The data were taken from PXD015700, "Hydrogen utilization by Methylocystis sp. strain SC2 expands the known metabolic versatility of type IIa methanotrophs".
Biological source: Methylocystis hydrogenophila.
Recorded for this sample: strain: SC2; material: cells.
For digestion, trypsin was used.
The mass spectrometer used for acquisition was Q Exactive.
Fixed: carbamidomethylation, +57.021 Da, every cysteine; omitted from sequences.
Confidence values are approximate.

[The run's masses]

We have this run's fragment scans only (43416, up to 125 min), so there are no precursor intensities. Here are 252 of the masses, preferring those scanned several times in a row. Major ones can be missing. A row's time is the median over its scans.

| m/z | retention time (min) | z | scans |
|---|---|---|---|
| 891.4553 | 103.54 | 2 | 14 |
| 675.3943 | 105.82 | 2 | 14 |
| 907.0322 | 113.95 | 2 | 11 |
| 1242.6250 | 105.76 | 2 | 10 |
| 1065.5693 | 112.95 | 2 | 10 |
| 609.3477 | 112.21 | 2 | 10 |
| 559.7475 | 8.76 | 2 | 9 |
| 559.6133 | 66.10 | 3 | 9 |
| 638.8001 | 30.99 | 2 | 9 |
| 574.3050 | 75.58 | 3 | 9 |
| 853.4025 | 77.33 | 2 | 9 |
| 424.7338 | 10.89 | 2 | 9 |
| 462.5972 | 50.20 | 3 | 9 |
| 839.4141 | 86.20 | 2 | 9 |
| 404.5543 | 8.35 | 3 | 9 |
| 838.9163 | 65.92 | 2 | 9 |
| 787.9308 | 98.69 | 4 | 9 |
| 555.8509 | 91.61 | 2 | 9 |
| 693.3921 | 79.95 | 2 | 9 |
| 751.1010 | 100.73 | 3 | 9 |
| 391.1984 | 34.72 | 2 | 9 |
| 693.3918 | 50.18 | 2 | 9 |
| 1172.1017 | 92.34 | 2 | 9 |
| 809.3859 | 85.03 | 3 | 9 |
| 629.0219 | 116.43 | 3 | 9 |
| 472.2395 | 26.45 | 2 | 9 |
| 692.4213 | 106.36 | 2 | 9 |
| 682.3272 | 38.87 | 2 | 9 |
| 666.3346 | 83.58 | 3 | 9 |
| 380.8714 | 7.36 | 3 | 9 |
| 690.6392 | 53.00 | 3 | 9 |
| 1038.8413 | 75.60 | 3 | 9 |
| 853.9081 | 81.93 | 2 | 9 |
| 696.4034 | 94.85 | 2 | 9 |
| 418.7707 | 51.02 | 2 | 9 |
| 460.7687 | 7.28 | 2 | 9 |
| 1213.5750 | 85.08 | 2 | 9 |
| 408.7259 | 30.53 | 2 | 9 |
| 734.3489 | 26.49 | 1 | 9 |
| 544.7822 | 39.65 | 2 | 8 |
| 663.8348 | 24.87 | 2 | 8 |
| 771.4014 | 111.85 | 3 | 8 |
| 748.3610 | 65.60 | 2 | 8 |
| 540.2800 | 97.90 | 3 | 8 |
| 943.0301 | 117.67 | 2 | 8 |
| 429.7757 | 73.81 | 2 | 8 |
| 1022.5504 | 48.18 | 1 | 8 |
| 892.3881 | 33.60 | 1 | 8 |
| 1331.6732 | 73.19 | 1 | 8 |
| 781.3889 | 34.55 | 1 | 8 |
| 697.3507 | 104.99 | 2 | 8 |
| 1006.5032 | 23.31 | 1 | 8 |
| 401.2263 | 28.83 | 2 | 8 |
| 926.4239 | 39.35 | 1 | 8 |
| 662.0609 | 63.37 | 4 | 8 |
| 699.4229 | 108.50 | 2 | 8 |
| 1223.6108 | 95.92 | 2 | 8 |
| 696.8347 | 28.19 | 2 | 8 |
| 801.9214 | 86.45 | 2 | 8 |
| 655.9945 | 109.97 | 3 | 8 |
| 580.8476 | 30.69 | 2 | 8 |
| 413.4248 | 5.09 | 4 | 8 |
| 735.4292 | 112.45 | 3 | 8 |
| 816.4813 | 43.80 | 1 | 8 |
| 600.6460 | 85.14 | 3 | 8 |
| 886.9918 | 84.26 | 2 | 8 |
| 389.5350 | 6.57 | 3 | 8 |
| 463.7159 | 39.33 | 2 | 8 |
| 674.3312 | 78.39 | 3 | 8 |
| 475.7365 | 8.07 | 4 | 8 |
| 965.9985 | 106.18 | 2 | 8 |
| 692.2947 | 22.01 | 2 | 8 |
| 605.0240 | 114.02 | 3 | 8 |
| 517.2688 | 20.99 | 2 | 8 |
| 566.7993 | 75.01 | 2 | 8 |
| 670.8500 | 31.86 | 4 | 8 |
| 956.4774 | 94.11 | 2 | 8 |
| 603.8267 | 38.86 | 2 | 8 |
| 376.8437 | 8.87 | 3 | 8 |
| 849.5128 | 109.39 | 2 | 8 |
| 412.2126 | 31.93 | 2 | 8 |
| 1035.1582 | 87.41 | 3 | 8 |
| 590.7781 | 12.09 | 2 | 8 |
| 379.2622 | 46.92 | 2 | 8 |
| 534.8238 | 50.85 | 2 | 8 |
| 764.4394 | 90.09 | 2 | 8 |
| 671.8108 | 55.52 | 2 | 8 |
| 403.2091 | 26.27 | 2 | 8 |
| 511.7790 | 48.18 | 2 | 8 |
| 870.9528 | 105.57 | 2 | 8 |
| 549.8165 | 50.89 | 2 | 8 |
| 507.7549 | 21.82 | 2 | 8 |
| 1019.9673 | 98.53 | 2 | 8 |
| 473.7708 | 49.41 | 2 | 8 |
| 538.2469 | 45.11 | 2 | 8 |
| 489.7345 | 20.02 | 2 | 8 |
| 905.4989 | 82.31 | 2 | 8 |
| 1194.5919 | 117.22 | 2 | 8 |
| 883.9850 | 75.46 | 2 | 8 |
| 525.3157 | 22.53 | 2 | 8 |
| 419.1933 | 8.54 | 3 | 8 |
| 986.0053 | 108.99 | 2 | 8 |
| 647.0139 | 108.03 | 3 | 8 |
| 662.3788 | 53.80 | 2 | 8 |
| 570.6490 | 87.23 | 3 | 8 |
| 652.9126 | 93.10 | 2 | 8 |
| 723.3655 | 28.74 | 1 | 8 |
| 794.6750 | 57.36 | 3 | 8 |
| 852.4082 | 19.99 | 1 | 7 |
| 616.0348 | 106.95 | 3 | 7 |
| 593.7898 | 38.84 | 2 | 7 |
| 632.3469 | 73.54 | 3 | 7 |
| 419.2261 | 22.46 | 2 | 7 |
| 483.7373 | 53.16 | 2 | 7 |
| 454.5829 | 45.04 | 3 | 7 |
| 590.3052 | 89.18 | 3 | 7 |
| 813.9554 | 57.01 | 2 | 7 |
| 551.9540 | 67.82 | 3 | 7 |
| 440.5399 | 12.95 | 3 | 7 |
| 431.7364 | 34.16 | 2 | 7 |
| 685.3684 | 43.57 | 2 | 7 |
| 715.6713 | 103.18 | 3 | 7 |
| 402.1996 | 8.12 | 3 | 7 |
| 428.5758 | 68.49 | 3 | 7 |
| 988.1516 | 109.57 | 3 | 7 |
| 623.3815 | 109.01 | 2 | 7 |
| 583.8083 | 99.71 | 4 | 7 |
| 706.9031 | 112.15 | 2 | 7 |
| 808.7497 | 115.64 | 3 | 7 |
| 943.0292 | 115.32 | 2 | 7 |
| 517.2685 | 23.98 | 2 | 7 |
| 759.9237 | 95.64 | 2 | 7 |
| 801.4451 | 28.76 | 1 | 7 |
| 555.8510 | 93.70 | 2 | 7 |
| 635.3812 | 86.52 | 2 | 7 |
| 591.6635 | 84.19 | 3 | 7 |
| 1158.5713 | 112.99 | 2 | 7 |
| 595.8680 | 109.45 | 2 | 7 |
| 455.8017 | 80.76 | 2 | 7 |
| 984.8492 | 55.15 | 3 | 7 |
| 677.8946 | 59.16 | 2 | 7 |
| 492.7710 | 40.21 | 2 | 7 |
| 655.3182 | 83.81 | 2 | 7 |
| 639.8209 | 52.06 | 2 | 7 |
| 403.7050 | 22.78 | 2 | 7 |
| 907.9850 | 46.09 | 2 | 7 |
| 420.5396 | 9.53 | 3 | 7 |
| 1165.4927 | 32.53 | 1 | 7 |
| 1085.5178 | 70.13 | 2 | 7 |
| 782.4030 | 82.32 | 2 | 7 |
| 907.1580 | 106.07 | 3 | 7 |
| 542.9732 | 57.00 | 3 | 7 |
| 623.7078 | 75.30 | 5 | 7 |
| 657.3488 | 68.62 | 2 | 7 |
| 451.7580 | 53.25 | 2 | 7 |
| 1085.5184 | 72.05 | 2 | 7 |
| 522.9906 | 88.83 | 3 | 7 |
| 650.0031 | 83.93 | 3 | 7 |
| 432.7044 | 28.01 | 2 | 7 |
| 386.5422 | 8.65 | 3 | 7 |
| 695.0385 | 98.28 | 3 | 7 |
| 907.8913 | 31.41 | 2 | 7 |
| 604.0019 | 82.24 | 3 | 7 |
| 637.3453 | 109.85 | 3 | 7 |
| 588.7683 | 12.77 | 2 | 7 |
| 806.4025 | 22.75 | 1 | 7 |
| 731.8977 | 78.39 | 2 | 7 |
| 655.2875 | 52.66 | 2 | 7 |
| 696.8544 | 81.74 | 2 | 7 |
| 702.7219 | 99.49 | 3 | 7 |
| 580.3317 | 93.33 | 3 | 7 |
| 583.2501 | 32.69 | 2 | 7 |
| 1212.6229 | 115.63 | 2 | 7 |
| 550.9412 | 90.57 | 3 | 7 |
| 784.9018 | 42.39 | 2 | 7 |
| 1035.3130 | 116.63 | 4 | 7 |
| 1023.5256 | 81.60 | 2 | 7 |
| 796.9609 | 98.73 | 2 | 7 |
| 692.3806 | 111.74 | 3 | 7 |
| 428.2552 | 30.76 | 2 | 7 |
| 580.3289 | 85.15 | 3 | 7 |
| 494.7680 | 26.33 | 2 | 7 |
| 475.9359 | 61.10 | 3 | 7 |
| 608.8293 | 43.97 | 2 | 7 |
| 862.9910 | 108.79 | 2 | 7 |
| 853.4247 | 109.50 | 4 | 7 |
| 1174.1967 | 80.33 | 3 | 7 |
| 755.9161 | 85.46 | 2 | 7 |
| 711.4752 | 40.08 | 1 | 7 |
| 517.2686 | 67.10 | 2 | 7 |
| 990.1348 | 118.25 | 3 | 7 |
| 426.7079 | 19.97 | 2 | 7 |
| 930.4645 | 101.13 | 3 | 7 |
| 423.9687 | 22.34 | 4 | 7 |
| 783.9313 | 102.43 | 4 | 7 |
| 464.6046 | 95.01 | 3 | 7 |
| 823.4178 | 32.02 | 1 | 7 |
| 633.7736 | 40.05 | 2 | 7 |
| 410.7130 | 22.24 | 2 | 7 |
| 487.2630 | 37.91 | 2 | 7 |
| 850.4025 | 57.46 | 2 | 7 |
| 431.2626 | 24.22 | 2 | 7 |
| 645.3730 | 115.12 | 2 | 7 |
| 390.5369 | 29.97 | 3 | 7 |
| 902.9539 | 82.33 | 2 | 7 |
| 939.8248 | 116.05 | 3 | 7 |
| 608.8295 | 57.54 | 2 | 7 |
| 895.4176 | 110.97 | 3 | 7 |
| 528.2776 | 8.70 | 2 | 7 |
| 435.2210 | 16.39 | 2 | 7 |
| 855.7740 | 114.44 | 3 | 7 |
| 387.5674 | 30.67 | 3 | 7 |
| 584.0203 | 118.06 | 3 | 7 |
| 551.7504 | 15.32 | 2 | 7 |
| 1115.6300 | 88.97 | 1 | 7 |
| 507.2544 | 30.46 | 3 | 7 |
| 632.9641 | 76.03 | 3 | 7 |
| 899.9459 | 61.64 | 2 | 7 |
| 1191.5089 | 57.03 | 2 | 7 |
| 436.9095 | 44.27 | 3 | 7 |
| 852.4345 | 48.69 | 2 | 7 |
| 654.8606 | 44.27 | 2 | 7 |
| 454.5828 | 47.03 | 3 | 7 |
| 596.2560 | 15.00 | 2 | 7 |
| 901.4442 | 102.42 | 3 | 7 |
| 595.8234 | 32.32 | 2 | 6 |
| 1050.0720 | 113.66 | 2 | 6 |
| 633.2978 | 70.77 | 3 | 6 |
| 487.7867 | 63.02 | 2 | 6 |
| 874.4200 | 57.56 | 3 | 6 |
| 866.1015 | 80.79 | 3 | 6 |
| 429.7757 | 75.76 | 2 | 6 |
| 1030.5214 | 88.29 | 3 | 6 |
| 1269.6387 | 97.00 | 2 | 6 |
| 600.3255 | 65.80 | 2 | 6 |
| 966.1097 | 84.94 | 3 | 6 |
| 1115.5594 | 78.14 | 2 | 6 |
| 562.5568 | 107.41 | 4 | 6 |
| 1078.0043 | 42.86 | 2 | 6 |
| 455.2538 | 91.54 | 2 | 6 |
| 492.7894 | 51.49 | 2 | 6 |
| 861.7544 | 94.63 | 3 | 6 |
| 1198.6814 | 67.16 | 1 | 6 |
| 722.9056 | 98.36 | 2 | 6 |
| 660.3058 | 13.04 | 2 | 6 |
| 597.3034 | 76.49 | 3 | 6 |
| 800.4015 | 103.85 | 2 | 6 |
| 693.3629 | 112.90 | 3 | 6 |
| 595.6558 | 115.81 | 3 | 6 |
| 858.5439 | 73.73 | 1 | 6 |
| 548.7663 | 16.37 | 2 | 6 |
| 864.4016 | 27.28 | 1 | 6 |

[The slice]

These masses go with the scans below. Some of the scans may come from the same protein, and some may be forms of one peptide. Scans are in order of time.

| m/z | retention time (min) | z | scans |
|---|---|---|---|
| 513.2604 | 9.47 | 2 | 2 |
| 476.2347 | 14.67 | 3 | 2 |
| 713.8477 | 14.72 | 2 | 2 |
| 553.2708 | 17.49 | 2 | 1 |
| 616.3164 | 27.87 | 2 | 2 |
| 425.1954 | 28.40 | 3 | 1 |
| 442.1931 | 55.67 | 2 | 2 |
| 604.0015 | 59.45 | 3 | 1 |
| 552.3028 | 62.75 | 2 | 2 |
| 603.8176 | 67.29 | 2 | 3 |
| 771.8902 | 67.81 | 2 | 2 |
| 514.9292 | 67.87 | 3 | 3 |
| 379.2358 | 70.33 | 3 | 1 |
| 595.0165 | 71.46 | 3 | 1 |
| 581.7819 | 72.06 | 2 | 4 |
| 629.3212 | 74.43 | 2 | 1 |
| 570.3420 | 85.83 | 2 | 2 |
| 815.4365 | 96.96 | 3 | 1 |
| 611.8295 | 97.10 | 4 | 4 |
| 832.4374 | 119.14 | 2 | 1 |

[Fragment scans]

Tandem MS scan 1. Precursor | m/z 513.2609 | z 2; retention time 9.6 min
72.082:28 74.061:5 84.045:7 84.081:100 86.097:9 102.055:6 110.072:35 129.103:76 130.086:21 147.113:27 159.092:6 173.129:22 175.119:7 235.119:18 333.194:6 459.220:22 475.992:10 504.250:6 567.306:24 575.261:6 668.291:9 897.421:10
Candidate: KSQDPHWK
Confidence: 90%
Protein: a variant or close relative of Sulfotransferase domain-containing protein (F7D13_10740, A0ABX6EKG1, Methylocystis rosea)
Annotated peaks: {"y1": 147.113, "y2": 333.194, "y4": 567.306, "y7": 897.421, "b4": 459.220, "y1-H2O": 129.103, "y1-NH3": 130.086, "Q-NH3 immonium": 84.045, "K-NH3 immonium": 84.081, "H immonium": 110.072, "W immonium": 159.092}

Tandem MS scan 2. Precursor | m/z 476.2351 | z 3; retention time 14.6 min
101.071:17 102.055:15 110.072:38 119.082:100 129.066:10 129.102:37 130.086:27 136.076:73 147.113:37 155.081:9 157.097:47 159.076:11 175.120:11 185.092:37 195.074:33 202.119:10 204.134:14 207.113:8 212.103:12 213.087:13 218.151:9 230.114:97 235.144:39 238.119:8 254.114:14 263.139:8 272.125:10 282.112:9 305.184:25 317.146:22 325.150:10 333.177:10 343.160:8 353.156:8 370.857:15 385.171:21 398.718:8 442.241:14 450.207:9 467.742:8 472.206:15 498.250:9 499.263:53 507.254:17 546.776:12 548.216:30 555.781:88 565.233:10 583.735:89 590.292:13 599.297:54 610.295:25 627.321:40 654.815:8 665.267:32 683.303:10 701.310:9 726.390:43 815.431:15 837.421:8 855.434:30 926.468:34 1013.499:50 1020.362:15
Candidate: TQSPSAEVQGHSAK
Confidence: 99%
Protein: DUF971 domain-containing protein (EHO51_13185, A0A3G8M778, Methylocystis rosea)
Annotated peaks: {"y1": 147.113, "y2": 218.151, "y3": 305.184, "y4": 442.241, "y5": 499.263, "y6": 627.321, "y7": 726.390, "y8": 855.434, "y9": 926.468, "y10": 1013.499, "y10++": 507.254, "y11++": 555.781, "y11+++": 370.857, "y12++": 599.297, "b2": 230.114, "b3": 317.146, "b7": 701.310, "y1-H2O": 129.102, "y1-NH3": 130.086, "y6-NH3": 610.295, "y8-H2O": 837.421, "y10-H2O++": 498.250, "y11-H2O++": 546.776, "y12-H2O++": 590.292, "y13-NH3++": 654.815, "b2-H2O": 212.103, "b2-NH3": 213.087, "b7-H2O": 683.303, "a2": 202.119, "SP-CO internal": 157.097, "SA internal": 159.076, "SP internal": 185.092, "SPS-H2O internal": 254.114, "SPS internal": 272.125, "SPSA internal": 343.160, "GHSA internal": 353.156, "PSAE internal": 385.171, "Q immonium": 101.071, "E immonium": 102.055, "H immonium": 110.072}

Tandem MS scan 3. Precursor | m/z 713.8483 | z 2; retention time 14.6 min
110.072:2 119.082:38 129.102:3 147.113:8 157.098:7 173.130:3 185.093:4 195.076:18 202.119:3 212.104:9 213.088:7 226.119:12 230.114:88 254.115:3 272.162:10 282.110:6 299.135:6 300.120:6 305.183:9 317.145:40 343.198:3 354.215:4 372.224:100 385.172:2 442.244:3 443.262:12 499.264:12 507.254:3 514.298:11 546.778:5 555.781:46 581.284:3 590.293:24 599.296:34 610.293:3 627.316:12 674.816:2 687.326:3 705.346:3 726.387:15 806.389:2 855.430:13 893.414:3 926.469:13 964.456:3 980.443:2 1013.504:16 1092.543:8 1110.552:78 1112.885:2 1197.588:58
The same neutral mass as scan 2, at another charge and at about the same time. Shared peaks include scan 2's y6, y7, y8, y9, y10, y10++, y11++ and y12++.
Candidate: TQSPSAEVQGHSAK
Confidence: 99%
Protein: DUF971 domain-containing protein (EHO51_13185, A0A3G8M778, Methylocystis rosea)
Annotated peaks: {"y1": 147.113, "y3": 305.183, "y4": 442.244, "y5": 499.264, "y6": 627.316, "y7": 726.387, "y8": 855.430, "y9": 926.469, "y10": 1013.504, "y10++": 507.254, "y11": 1110.552, "y11++": 555.781, "y12": 1197.588, "y12++": 599.296, "b2": 230.114, "b3": 317.145, "y1-H2O": 129.102, "y6-NH3": 610.293, "y11-H2O": 1092.543, "y11-H2O++": 546.778, "y12-H2O++": 590.293, "b2-H2O": 212.104, "b2-NH3": 213.088, "b3-H2O": 299.135, "b3-NH3": 300.120, "a2": 202.119, "SP-CO internal": 157.098, "SP internal": 185.093, "PSAE internal": 385.172, "H immonium": 110.072}

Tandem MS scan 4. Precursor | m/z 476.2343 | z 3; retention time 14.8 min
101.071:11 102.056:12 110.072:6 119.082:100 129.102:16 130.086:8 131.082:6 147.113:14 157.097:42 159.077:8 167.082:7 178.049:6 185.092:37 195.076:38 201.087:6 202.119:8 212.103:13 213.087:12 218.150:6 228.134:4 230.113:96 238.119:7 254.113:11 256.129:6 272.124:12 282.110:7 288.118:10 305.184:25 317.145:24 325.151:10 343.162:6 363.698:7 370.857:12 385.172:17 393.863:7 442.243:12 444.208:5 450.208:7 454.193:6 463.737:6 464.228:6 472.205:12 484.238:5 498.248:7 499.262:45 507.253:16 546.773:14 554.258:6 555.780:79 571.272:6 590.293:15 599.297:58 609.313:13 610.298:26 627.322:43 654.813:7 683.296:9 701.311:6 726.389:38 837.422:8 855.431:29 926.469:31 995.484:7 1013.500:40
The same neutral mass as scan 3, at another charge and at about the same time. The peaks in common include scan 3's y6, y7, y8, y9, y10, y10++, y11++ and y12++.
Candidate: TQSPSAEVQGHSAK
Confidence: 99%
Protein: DUF971 domain-containing protein (EHO51_13185, A0A3G8M778, Methylocystis rosea)
Annotated peaks: {"y1": 147.113, "y2": 218.150, "y3": 305.184, "y4": 442.243, "y5": 499.262, "y6": 627.322, "y7": 726.389, "y7++": 363.698, "y8": 855.431, "y9": 926.469, "y9++": 463.737, "y10": 1013.500, "y10++": 507.253, "y11++": 555.780, "y11+++": 370.857, "y12++": 599.297, "b2": 230.113, "b3": 317.145, "b7": 701.311, "y1-H2O": 129.102, "y1-NH3": 130.086, "y6-H2O": 609.313, "y6-NH3": 610.298, "y8-H2O": 837.422, "y10-H2O": 995.484, "y10-H2O++": 498.248, "y11-H2O++": 546.773, "y12-H2O++": 590.293, "y13-NH3++": 654.813, "b2-H2O": 212.103, "b2-NH3": 213.087, "b6-H2O": 554.258, "b7-H2O": 683.296, "a2": 202.119, "SA-CO internal": 131.082, "SP-CO internal": 157.097, "SA internal": 159.077, "SP-H2O internal": 167.082, "SP internal": 185.092, "AE internal": 201.087, "VQ internal": 228.134, "PSA-H2O internal": 238.119, "SPS-H2O internal": 254.113, "PSA internal": 256.129, "SPS internal": 272.124, "SAE internal": 288.118, "SPSA internal": 343.162, "PSAE internal": 385.172, "PSAEV internal": 484.238, "Q immonium": 101.071, "E immonium": 102.056, "H immonium": 110.072}

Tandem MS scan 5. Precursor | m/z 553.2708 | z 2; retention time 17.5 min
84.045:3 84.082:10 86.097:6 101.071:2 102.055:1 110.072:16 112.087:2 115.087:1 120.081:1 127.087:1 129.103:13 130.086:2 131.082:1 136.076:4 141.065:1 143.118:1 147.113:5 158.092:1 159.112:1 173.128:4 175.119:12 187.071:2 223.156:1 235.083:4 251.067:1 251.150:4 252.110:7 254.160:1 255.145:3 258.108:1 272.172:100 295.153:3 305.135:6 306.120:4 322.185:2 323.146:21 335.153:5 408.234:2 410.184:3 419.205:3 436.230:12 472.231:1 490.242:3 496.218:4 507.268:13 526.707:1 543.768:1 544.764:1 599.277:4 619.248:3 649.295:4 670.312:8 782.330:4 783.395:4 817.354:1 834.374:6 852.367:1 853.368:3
Candidate: ANHLAPDDPR
Confidence: 98%
Protein: 4-diphosphocytidyl-2-C-methyl-D-erythritol kinase (ispE, A0ABX6EMW8, Methylocystis rosea)
Annotated peaks: {"y1": 175.119, "y2": 272.172, "y5": 599.277, "y6": 670.312, "y7": 783.395, "b3": 323.146, "b4": 436.230, "b5": 507.268, "b8": 834.374, "y2-H2O": 254.160, "y2-NH3": 255.145, "b3-H2O": 305.135, "b3-NH3": 306.120, "b4-NH3": 419.205, "b5-NH3": 490.242, "b8-NH3": 817.354, "a2": 158.092, "a3": 295.153, "a4": 408.234, "parent-NH3++": 544.764, "HL-CO internal": 223.156, "HL internal": 251.150, "NH internal": 252.110, "HLA internal": 322.185, "L/I immonium": 86.097, "H immonium": 110.072, "R-NH3 immonium": 112.087}

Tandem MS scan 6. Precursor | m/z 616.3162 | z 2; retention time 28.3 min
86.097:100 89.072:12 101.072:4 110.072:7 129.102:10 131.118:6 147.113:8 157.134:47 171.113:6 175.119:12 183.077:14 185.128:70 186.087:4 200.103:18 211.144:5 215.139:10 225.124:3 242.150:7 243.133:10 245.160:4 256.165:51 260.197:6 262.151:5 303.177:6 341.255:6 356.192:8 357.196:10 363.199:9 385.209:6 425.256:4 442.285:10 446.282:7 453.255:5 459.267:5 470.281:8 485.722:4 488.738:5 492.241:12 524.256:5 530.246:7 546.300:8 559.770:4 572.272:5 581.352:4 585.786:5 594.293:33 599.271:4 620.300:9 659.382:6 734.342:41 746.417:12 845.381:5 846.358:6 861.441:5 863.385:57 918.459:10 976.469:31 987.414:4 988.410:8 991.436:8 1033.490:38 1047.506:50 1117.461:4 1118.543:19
Candidate: IAALENQETSR
Confidence: 99%
Protein: AI-2E family transporter (F7D13_05855, A0ABX6EHH1, Methylocystis rosea)
Annotated peaks: {"y1": 175.119, "y2": 262.151, "y3": 363.199, "y4": 492.241, "y5": 620.300, "y6": 734.342, "y7": 863.385, "y8": 976.469, "y8++": 488.738, "y9": 1047.506, "y9++": 524.256, "y10": 1118.543, "y10++": 559.770, "b2": 185.128, "b3": 256.165, "y7-H2O": 845.381, "y7-NH3": 846.358, "a2": 157.134, "LE-CO internal": 215.139, "LE-H2O internal": 225.124, "LE internal": 243.133, "AALE internal": 385.209, "L/I immonium": 86.097, "Q immonium": 101.072}
Likely also present: AQDGDSLSGVAGR, charge 2, m/z 616.80; its peaks: b2 200.103, y3 303.177, y5 459.267, y6 546.300, y7 659.382, y8 746.417, y9 861.441, y10 918.459, y11 1033.490

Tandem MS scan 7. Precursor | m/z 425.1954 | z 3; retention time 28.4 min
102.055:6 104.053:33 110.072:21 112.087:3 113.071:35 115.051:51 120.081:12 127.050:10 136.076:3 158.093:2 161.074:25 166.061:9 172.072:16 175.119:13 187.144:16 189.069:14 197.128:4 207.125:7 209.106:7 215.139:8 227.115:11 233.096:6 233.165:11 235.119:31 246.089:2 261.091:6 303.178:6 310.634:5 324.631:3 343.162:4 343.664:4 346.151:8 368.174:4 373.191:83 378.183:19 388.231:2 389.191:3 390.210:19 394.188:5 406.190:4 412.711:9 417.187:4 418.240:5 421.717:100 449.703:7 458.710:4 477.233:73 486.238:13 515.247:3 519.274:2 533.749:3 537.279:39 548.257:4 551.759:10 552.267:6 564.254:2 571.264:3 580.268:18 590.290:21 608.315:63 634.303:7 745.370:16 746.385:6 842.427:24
Candidate: GGGMEPHAFSGAR
Confidence: 99%
Protein: Sulfotransferase domain-containing protein (F7D13_10740, A0ABX6EKG1, Methylocystis rosea)
Annotated peaks: {"y1": 175.119, "y3": 303.178, "y4": 390.210, "y5": 537.279, "y6": 608.315, "y7": 745.370, "y7++": 373.191, "y8": 842.427, "y8++": 421.717, "y9++": 486.238, "y10++": 551.759, "y10+++": 368.174, "y11++": 580.268, "y12+++": 406.190, "b2": 115.051, "b3": 172.072, "y1-NH3": 158.093, "y8-H2O++": 412.711, "y9-H2O++": 477.233, "y11-H2O++": 571.264, "b7-H2O++": 324.631, "GM-CO internal": 161.074, "GM internal": 189.069, "PH-CO internal": 207.125, "ME-CO internal": 233.096, "PH internal": 235.119, "GGM internal": 246.089, "ME internal": 261.091, "E immonium": 102.055, "M immonium": 104.053, "H immonium": 110.072, "R-NH3 immonium": 112.087, "F immonium": 120.081}

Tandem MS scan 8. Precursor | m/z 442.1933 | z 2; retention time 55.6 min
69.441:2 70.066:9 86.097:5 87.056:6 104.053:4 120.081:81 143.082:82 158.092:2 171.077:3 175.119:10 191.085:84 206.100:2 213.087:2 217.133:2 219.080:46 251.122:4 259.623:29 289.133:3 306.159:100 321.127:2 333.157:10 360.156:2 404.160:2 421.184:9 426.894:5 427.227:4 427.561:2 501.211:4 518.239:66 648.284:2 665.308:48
Candidate: SMFPDMR
Confidence: 99%
Protein: Sulfotransferase domain-containing protein (F7D13_10740, A0ABX6EKG1, Methylocystis rosea)
Annotated peaks: {"y1": 175.119, "y2": 306.159, "y3": 421.184, "y4": 518.239, "y4++": 259.623, "y5": 665.308, "y5++": 333.157, "b2": 219.080, "y1-NH3": 158.092, "y2-NH3": 289.133, "y3-NH3": 404.160, "y4-NH3": 501.211, "y5-NH3": 648.284, "a2": 191.085, "PD internal": 213.087, "FPD internal": 360.156, "P immonium": 70.066, "M immonium": 104.053, "F immonium": 120.081}

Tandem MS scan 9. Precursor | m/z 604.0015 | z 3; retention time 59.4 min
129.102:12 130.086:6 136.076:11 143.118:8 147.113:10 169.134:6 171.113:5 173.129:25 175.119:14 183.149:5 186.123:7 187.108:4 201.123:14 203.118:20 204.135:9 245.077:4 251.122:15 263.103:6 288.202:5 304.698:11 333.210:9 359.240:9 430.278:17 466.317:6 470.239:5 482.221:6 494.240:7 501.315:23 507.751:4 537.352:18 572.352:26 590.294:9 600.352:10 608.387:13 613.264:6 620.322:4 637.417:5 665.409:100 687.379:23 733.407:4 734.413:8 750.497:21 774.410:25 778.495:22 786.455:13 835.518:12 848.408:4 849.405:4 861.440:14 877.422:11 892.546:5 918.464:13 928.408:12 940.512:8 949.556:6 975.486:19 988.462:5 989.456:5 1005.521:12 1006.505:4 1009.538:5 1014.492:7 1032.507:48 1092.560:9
Candidate: RLPVAAGIGGGSSDAAAALR
Confidence: 99%
Protein: 4-diphosphocytidyl-2-C-methyl-D-erythritol kinase (ispE, A0ABX6EMW8, Methylocystis rosea)
Annotated peaks: {"y1": 175.119, "y2": 288.202, "y3": 359.240, "y4": 430.278, "y5": 501.315, "y6": 572.352, "y7": 687.379, "y8": 774.410, "y9": 861.440, "y10": 918.464, "y11": 975.486, "y12": 1032.507, "b4": 466.317, "b5": 537.352, "b6": 608.387, "b6++": 304.698, "b7": 665.409, "b7++": 333.210, "b8": 778.495, "b9": 835.518, "b11": 949.556, "y12-H2O": 1014.492, "y12-H2O++": 507.751, "a7": 637.417, "a8": 750.497, "VA-CO internal": 143.118, "VA internal": 171.113}

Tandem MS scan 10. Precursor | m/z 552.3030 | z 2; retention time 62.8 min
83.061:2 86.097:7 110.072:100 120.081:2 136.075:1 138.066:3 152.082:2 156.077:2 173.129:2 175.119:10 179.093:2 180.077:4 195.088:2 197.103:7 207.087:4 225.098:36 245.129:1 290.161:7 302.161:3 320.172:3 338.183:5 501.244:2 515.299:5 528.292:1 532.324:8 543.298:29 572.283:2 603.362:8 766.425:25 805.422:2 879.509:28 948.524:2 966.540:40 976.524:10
Candidate: HSIYAPFLR
Confidence: 99%
Protein: Sulfotransferase domain-containing protein (F7D13_10740, A0ABX6EKG1, Methylocystis rosea)
Annotated peaks: {"y1": 175.119, "y4": 532.324, "y5": 603.362, "y6": 766.425, "y7": 879.509, "y8": 966.540, "b2": 225.098, "b3": 338.183, "b4": 501.244, "b5": 572.283, "y4-NH3": 515.299, "y8-H2O": 948.524, "b2-H2O": 207.087, "b3-H2O": 320.172, "a2": 197.103, "parent-H2O++": 543.298, "PF internal": 245.129, "L/I immonium": 86.097, "H immonium": 110.072, "F immonium": 120.081, "Y immonium": 136.075}

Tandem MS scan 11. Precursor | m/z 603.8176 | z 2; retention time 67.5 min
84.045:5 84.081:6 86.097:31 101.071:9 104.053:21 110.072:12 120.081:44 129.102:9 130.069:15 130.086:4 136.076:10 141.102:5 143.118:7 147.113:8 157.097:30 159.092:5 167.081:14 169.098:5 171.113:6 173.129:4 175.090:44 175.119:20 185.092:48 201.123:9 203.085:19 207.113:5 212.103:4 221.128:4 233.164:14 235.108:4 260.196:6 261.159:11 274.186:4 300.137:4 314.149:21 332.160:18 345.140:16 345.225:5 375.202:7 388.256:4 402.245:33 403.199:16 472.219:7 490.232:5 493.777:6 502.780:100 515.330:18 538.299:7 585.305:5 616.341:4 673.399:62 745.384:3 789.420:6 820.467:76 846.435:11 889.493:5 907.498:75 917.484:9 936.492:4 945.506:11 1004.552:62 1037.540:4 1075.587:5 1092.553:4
Candidate: MAPSFASIGAVR
Confidence: 99%
Protein: Sulfotransferase domain-containing protein (F7D13_10740, A0ABX6EKG1, Methylocystis rosea)
Annotated peaks: {"y1": 175.119, "y2": 274.186, "y3": 345.225, "y4": 402.245, "y5": 515.330, "y7": 673.399, "y8": 820.467, "y9": 907.498, "y10": 1004.552, "y10++": 502.780, "y11": 1075.587, "y11++": 538.299, "b2": 203.085, "b3": 300.137, "y9-H2O": 889.493, "y10-H2O++": 493.777, "a2": 175.090, "AP-CO internal": 141.102, "IG-CO internal": 143.118, "PS-CO internal": 157.097, "PS-H2O internal": 167.081, "AP internal": 169.098, "IG internal": 171.113, "SI-CO internal": 173.129, "PS internal": 185.092, "SI internal": 201.123, "SF-CO internal": 207.113, "SF internal": 235.108, "PSF-H2O internal": 314.149, "PSF internal": 332.160, "APSF internal": 403.199, "PSFAS internal": 490.232, "L/I immonium": 86.097, "M immonium": 104.053, "F immonium": 120.081}

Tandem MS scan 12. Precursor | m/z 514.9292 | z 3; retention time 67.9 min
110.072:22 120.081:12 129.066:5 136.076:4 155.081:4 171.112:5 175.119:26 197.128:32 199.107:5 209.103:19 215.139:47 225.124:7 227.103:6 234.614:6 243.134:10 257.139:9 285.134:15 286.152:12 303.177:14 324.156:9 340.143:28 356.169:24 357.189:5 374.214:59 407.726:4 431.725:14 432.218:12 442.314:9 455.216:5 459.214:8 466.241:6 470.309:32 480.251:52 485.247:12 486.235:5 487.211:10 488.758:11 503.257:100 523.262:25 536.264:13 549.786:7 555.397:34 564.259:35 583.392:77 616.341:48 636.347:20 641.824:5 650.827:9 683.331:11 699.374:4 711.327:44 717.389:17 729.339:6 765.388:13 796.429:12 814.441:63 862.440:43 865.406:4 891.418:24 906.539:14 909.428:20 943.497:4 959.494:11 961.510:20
Candidate: ELMAHFPTLAT(fo)QR
Confidence: 90%
Protein: a variant or close relative of Sulfotransferase domain-containing protein (F7D13_10740, A0ABX6EKG1, Methylocystis rosea)
Annotated peaks: {"y1": 175.119, "y2": 303.177, "y3": 432.218, "y4": 503.257, "y5": 616.341, "y6": 717.389, "y7": 814.441, "y7++": 407.726, "y8": 961.510, "y9++": 549.786, "y11++": 650.827, "b2": 243.134, "b6": 729.339, "y2-NH3": 286.152, "y4-H2O": 485.247, "y4-NH3": 486.235, "y6-H2O": 699.374, "y7-H2O": 796.429, "y8-H2O": 943.497, "y11-H2O++": 641.824, "b2-H2O": 225.124, "b5-H2O": 564.259, "b6-H2O": 711.327, "b8-H2O": 909.428, "b8-H2O++": 455.216, "a2": 215.139, "PT-CO internal": 171.112, "PT internal": 199.107, "AH internal": 209.103, "HF-CO internal": 257.139, "HF internal": 285.134, "MAH internal": 340.143, "AHF internal": 356.169, "MAHF internal": 487.211, "H immonium": 110.072, "F immonium": 120.081}

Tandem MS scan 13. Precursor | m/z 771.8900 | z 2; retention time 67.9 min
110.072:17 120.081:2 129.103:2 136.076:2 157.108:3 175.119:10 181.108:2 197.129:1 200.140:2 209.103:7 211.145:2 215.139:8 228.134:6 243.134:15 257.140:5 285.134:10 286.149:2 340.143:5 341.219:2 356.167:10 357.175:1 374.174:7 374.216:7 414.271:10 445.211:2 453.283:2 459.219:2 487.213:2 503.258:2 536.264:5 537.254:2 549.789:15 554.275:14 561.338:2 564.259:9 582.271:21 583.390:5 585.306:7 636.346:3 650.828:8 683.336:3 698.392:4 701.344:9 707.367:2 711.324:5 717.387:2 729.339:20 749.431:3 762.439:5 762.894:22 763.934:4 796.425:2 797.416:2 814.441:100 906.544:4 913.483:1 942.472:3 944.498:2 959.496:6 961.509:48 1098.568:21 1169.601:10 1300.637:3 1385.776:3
Same neutral mass as scan 12, in a different charge state and at about the same time. Shared peaks include that scan's b6, y1, y4, y6, y7, y8, y9++ and y11++.
Candidate: ELMAHFPTLAT(fo)QR
Confidence: 85%
Lower-ranked matches: something unlisted (confidence 15%)
Protein: a variant or close relative of Sulfotransferase domain-containing protein (F7D13_10740, A0ABX6EKG1, Methylocystis rosea)
Annotated peaks: {"y1": 175.119, "y4": 503.258, "y6": 717.387, "y7": 814.441, "y8": 961.509, "y9": 1098.568, "y9++": 549.789, "y10": 1169.601, "y10++": 585.306, "y11": 1300.637, "y11++": 650.828, "y12++": 707.367, "b2": 243.134, "b3": 374.174, "b4": 445.211, "b5": 582.271, "b6": 729.339, "y1-H2O": 157.108, "y2-NH3": 286.149, "y7-H2O": 796.425, "y7-NH3": 797.416, "b3-H2O": 356.167, "b5-H2O": 564.259, "b6-H2O": 711.324, "a2": 215.139, "a5": 554.275, "a6": 701.344, "AH-CO internal": 181.108, "AH internal": 209.103, "HF-CO internal": 257.140, "HF internal": 285.134, "MAH internal": 340.143, "MAHF internal": 487.213, "H immonium": 110.072, "F immonium": 120.081}

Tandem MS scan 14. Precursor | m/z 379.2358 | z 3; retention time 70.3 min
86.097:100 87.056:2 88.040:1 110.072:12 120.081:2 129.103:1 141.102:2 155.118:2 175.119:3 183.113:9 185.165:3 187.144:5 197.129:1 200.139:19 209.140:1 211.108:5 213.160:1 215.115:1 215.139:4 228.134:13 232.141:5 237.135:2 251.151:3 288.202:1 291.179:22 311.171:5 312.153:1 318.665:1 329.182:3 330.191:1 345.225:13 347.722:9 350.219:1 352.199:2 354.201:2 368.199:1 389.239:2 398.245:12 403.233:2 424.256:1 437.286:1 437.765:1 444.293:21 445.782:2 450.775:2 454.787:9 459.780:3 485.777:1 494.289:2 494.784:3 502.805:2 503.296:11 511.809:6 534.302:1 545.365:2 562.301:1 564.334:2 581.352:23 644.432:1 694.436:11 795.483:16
Candidate: INLTLHVLGR
Confidence: 99%
Protein: 4-diphosphocytidyl-2-C-methyl-D-erythritol kinase (ispE, A0ABX6EMW8, Methylocystis rosea)
Annotated peaks: {"y1": 175.119, "y2": 232.141, "y3": 345.225, "y4": 444.293, "y5": 581.352, "y5++": 291.179, "y6": 694.436, "y6++": 347.722, "y7": 795.483, "y7++": 398.245, "y8++": 454.787, "y9++": 511.809, "b2": 228.134, "y2-NH3": 215.115, "y7-H2O++": 389.239, "y8-H2O++": 445.782, "y9-H2O++": 502.805, "y9-NH3++": 503.296, "b2-NH3": 211.108, "b4-H2O": 424.256, "a2": 200.139, "VL-CO internal": 185.165, "LT-CO internal": 187.144, "LT-H2O internal": 197.129, "HV-CO internal": 209.140, "VL internal": 213.160, "LT internal": 215.139, "HV internal": 237.135, "LH internal": 251.151, "NLT-H2O internal": 311.171, "NLT internal": 329.182, "LHV internal": 350.219, "TLH internal": 352.199, "L/I immonium": 86.097, "N immonium": 87.056, "H immonium": 110.072}

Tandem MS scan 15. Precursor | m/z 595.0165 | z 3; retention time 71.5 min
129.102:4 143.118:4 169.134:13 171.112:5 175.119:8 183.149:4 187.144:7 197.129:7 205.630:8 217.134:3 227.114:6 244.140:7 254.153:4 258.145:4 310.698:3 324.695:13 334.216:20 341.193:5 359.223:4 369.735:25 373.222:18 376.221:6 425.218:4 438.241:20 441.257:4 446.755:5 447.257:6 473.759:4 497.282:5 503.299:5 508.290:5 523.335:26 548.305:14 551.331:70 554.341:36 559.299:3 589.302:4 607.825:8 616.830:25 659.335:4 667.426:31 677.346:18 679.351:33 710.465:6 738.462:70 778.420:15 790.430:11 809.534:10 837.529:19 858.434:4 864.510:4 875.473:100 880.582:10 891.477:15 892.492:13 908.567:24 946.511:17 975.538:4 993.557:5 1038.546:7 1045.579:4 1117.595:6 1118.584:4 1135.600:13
Candidate: RNVAIIAVAPVGNYAVR
Confidence: 99%
Protein: DUF971 domain-containing protein (EHO51_13185, A0A3G8M778, Methylocystis rosea)
Annotated peaks: {"y1": 175.119, "y4": 508.290, "y6": 679.351, "y7": 778.420, "y8": 875.473, "y8++": 438.241, "y9": 946.511, "y9++": 473.759, "y10": 1045.579, "b4": 441.257, "b5": 554.341, "b6": 667.426, "b6++": 334.216, "b7": 738.462, "b7++": 369.735, "b8": 837.529, "b9": 908.567, "a7": 710.465, "a8": 809.534, "VA-CO internal": 143.118, "PV-CO internal": 169.134, "VA internal": 171.112, "PV internal": 197.129}
Likely also present: SRPPLPPFTLETATQK, charge 3, m/z 595.00; its peaks: b2 244.140, b3 341.193, y3 376.221, y4 447.257, y5 548.305, b5 551.331, y6 677.346, y7 790.430, y8 891.477, b9 993.557, y9 1038.546, y10 1135.600

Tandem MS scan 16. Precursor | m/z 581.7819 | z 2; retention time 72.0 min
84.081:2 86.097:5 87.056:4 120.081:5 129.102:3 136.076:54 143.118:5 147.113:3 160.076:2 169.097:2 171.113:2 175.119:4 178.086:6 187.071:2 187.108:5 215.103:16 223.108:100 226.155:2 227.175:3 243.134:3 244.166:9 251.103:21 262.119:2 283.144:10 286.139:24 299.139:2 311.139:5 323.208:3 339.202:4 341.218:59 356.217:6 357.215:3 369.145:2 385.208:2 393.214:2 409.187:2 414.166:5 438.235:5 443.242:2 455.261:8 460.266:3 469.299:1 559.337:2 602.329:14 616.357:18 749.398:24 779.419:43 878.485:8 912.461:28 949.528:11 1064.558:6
Candidate: SYYFFNPPK
Confidence: 99%
Protein: Sulfotransferase domain-containing protein (F7D13_10740, A0ABX6EKG1, Methylocystis rosea)
Annotated peaks: {"y1": 147.113, "y2": 244.166, "y3": 341.218, "y4": 455.261, "y5": 602.329, "y6": 749.398, "y7": 912.461, "b2": 251.103, "b3": 414.166, "y1-H2O": 129.102, "y2-H2O": 226.155, "y3-H2O": 323.208, "y4-NH3": 438.235, "a2": 223.108, "FN internal": 262.119, "YF-CO internal": 283.144, "YF internal": 311.139, "FFN internal": 409.187, "K-NH3 immonium": 84.081, "N immonium": 87.056, "F immonium": 120.081, "Y immonium": 136.076}

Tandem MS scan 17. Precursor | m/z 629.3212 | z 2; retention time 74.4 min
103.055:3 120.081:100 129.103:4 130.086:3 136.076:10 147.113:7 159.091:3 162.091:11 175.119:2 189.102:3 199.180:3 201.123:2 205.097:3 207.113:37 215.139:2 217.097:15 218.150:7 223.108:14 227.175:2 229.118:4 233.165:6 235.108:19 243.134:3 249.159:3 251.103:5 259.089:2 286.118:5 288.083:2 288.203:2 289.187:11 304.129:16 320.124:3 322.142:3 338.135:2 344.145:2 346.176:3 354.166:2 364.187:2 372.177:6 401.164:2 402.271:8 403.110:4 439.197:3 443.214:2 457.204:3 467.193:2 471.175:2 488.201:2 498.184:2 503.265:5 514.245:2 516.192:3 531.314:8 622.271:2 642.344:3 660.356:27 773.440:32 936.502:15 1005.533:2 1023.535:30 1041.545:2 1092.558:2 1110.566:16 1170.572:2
Candidate: FSSYLEELAAK
Confidence: 99%
Protein: DUF971 domain-containing protein (EHO51_13185, A0A3G8M778, Methylocystis rosea)
Annotated peaks: {"y1": 147.113, "y2": 218.150, "y3": 289.187, "y4": 402.271, "y5": 531.314, "y6": 660.356, "y7": 773.440, "y8": 936.502, "y9": 1023.535, "y10": 1110.566, "b2": 235.108, "b3": 322.142, "y1-H2O": 129.103, "y1-NH3": 130.086, "y2-NH3": 201.123, "y6-H2O": 642.344, "y9-H2O": 1005.533, "y9-H2O++": 503.265, "y10-H2O": 1092.558, "b2-H2O": 217.097, "b3-H2O": 304.129, "b4-H2O": 467.193, "a2": 207.113, "LE-CO internal": 215.139, "SY-CO internal": 223.108, "LE internal": 243.134, "SY internal": 251.103, "SSY-H2O internal": 320.124, "SSY internal": 338.135, "SYL-H2O internal": 346.176, "LEE-H2O internal": 354.166, "SYL internal": 364.187, "LEE internal": 372.177, "EELA internal": 443.214, "F immonium": 120.081, "Y immonium": 136.076}

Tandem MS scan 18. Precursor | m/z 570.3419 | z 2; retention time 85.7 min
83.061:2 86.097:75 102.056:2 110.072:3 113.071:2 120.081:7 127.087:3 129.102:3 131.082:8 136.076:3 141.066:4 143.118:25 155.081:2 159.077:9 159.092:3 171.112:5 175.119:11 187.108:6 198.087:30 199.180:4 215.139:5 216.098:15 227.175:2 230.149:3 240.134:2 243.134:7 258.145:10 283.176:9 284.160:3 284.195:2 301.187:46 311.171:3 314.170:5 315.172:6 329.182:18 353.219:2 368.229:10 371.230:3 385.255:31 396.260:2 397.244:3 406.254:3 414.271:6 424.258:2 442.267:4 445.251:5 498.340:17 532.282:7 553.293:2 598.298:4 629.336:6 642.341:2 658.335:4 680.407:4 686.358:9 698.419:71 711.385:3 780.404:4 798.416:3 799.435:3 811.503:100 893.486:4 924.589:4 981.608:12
Candidate: none found

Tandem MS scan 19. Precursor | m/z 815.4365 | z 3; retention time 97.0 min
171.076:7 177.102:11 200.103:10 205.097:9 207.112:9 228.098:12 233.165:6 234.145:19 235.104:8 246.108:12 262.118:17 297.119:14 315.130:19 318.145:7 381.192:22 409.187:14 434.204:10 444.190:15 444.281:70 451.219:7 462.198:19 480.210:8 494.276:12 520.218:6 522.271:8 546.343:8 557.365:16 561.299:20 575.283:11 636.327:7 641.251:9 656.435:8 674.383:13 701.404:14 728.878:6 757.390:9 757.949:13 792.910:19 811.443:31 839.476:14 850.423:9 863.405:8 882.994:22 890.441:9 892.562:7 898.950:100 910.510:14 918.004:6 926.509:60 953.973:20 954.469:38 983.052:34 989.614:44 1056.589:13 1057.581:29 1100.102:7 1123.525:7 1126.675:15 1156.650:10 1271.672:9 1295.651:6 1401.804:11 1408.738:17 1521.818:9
Candidate: SGTSFLSSYIFQHPHVVLPLSK
Confidence: 99%
Protein: Sulfotransferase domain-containing protein (F7D13_10740, A0ABX6EKG1, Methylocystis rosea)
Annotated peaks: {"y2": 234.145, "y4": 444.281, "y5": 557.365, "y6": 656.435, "y8": 892.562, "y9": 989.614, "y10": 1126.675, "y12": 1401.804, "y12++": 701.404, "y13++": 757.949, "y14++": 839.476, "y15++": 882.994, "y16++": 926.509, "y17++": 983.052, "y18++": 1056.589, "y19++": 1100.102, "b3": 246.108, "b5": 480.210, "y16-NH3++": 918.004, "b3-H2O": 228.098, "b4-H2O": 315.130, "b5-H2O": 462.198, "b6-H2O": 575.283, "LSSY internal": 451.219, "PHVVL internal": 546.343}
Likely also present: GFGFIQPESGGPDVFVHISAVER, charge 3, m/z 815.74; its peaks: b2 205.097, b3 262.118, b4 409.187, b5 522.271, y5 561.299, y6 674.383, y7 811.443, y8 910.510, y9 1057.581, y10 1156.650, y11 1271.672

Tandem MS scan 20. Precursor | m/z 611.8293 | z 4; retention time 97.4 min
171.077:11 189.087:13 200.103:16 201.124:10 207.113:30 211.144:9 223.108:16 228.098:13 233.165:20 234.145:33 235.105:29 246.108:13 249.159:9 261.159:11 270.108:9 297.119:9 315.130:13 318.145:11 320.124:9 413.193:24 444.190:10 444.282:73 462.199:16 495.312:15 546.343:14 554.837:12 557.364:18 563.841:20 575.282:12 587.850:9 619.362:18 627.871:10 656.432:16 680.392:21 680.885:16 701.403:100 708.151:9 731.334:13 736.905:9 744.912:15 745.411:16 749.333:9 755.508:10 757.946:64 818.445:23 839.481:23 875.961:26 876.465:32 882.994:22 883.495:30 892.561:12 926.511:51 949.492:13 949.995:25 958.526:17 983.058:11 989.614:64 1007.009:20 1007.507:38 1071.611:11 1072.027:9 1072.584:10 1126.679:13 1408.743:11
Same neutral mass as scan 19, in a different charge state and at about the same time. Shared peaks include scan 19's y9, y10, y12++, y13++, y14++, y15++, y16++ and y17++.
Candidate: SGTSFLSSYIFQHPHVVLPLSK
Confidence: 99%
Protein: Sulfotransferase domain-containing protein (F7D13_10740, A0ABX6EKG1, Methylocystis rosea)
Annotated peaks: {"y2": 234.145, "y4": 444.282, "y5": 557.364, "y6": 656.432, "y7": 755.508, "y8": 892.561, "y9": 989.614, "y9++": 495.312, "y10": 1126.679, "y10++": 563.841, "y11++": 627.871, "y12++": 701.403, "y13++": 757.946, "y14++": 839.481, "y15++": 882.994, "y16++": 926.511, "y17++": 983.058, "b3": 246.108, "y10-H2O++": 554.837, "y11-NH3++": 619.362, "b3-H2O": 228.098, "b4-H2O": 315.130, "b5-H2O": 462.199, "b6-H2O": 575.282, "TS-H2O internal": 171.077, "TS internal": 189.087, "LS internal": 201.124, "LP internal": 211.144, "FL-CO internal": 233.165, "FL internal": 261.159, "FQH internal": 413.193, "PHVVL internal": 546.343, "y15++ isotope": 883.495}

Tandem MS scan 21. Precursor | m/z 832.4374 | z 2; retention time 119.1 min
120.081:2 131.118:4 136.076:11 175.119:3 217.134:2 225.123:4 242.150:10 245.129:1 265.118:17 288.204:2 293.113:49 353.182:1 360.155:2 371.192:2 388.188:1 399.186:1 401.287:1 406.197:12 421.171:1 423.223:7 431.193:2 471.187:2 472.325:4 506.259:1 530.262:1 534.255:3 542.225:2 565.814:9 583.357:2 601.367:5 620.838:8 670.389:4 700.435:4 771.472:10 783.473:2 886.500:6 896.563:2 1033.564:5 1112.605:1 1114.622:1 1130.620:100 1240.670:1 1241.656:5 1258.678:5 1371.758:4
Candidate: not identified

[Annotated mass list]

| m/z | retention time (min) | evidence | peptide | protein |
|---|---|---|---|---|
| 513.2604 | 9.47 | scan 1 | KSQDPHWK | a variant or close relative of Sulfotransferase domain-containing protein (A0ABX6EKG1) |
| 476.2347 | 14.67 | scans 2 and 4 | TQSPSAEVQGHSAK | DUF971 domain-containing protein (A0A3G8M778) |
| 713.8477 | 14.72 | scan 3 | TQSPSAEVQGHSAK | DUF971 domain-containing protein (A0A3G8M778) |
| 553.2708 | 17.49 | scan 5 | ANHLAPDDPR | ispE |
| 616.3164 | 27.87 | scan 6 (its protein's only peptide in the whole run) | IAALENQETSR | AI-2E family transporter (A0ABX6EHH1) (rests on one peptide) |
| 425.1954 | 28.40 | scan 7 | GGGMEPHAFSGAR | Sulfotransferase domain-containing protein (A0ABX6EKG1) |
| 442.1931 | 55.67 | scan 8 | SMFPDMR | Sulfotransferase domain-containing protein (A0ABX6EKG1) |
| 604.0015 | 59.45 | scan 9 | RLPVAAGIGGGSSDAAAALR | ispE |
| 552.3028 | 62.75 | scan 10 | HSIYAPFLR | Sulfotransferase domain-containing protein (A0ABX6EKG1) |
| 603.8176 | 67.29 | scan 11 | MAPSFASIGAVR | Sulfotransferase domain-containing protein (A0ABX6EKG1) |
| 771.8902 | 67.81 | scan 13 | ELMAHFPTLAT(fo)QR | a variant or close relative of Sulfotransferase domain-containing protein (A0ABX6EKG1) |
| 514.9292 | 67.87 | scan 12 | ELMAHFPTLAT(fo)QR | a variant or close relative of Sulfotransferase domain-containing protein (A0ABX6EKG1) |
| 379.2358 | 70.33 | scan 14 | INLTLHVLGR | ispE |
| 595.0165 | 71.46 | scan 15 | RNVAIIAVAPVGNYAVR | DUF971 domain-containing protein (A0A3G8M778) |
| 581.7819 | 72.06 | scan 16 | SYYFFNPPK | Sulfotransferase domain-containing protein (A0ABX6EKG1) |
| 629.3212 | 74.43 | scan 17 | FSSYLEELAAK | DUF971 domain-containing protein (A0A3G8M778) |
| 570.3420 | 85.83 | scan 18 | unassigned | - |
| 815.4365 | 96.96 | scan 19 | SGTSFLSSYIFQHPHVVLPLSK | Sulfotransferase domain-containing protein (A0ABX6EKG1) |
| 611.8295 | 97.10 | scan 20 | SGTSFLSSYIFQHPHVVLPLSK | Sulfotransferase domain-containing protein (A0ABX6EKG1) |
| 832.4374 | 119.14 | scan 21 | unassigned | - |

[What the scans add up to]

- Scans 1, 7, 8, 10, 11, 12, 13, 16, 19 and 20: 8 peptides of Sulfotransferase domain-containing protein (F7D13_10740, A0ABX6EKG1, Methylocystis rosea) or of its close relatives.
- Scans 2, 3, 4, 15 and 17: 3 peptides of DUF971 domain-containing protein (EHO51_13185, A0A3G8M778, Methylocystis rosea). These scans cover residues 38-51, 60-76 and 104-114 of its 124 residues.
- Scans 5, 9 and 14: 3 peptides of 4-diphosphocytidyl-2-C-methyl-D-erythritol kinase (ispE, A0ABX6EMW8, Methylocystis rosea). These scans cover residues 10-19, 93-112 and 117-126 of its 289 residues.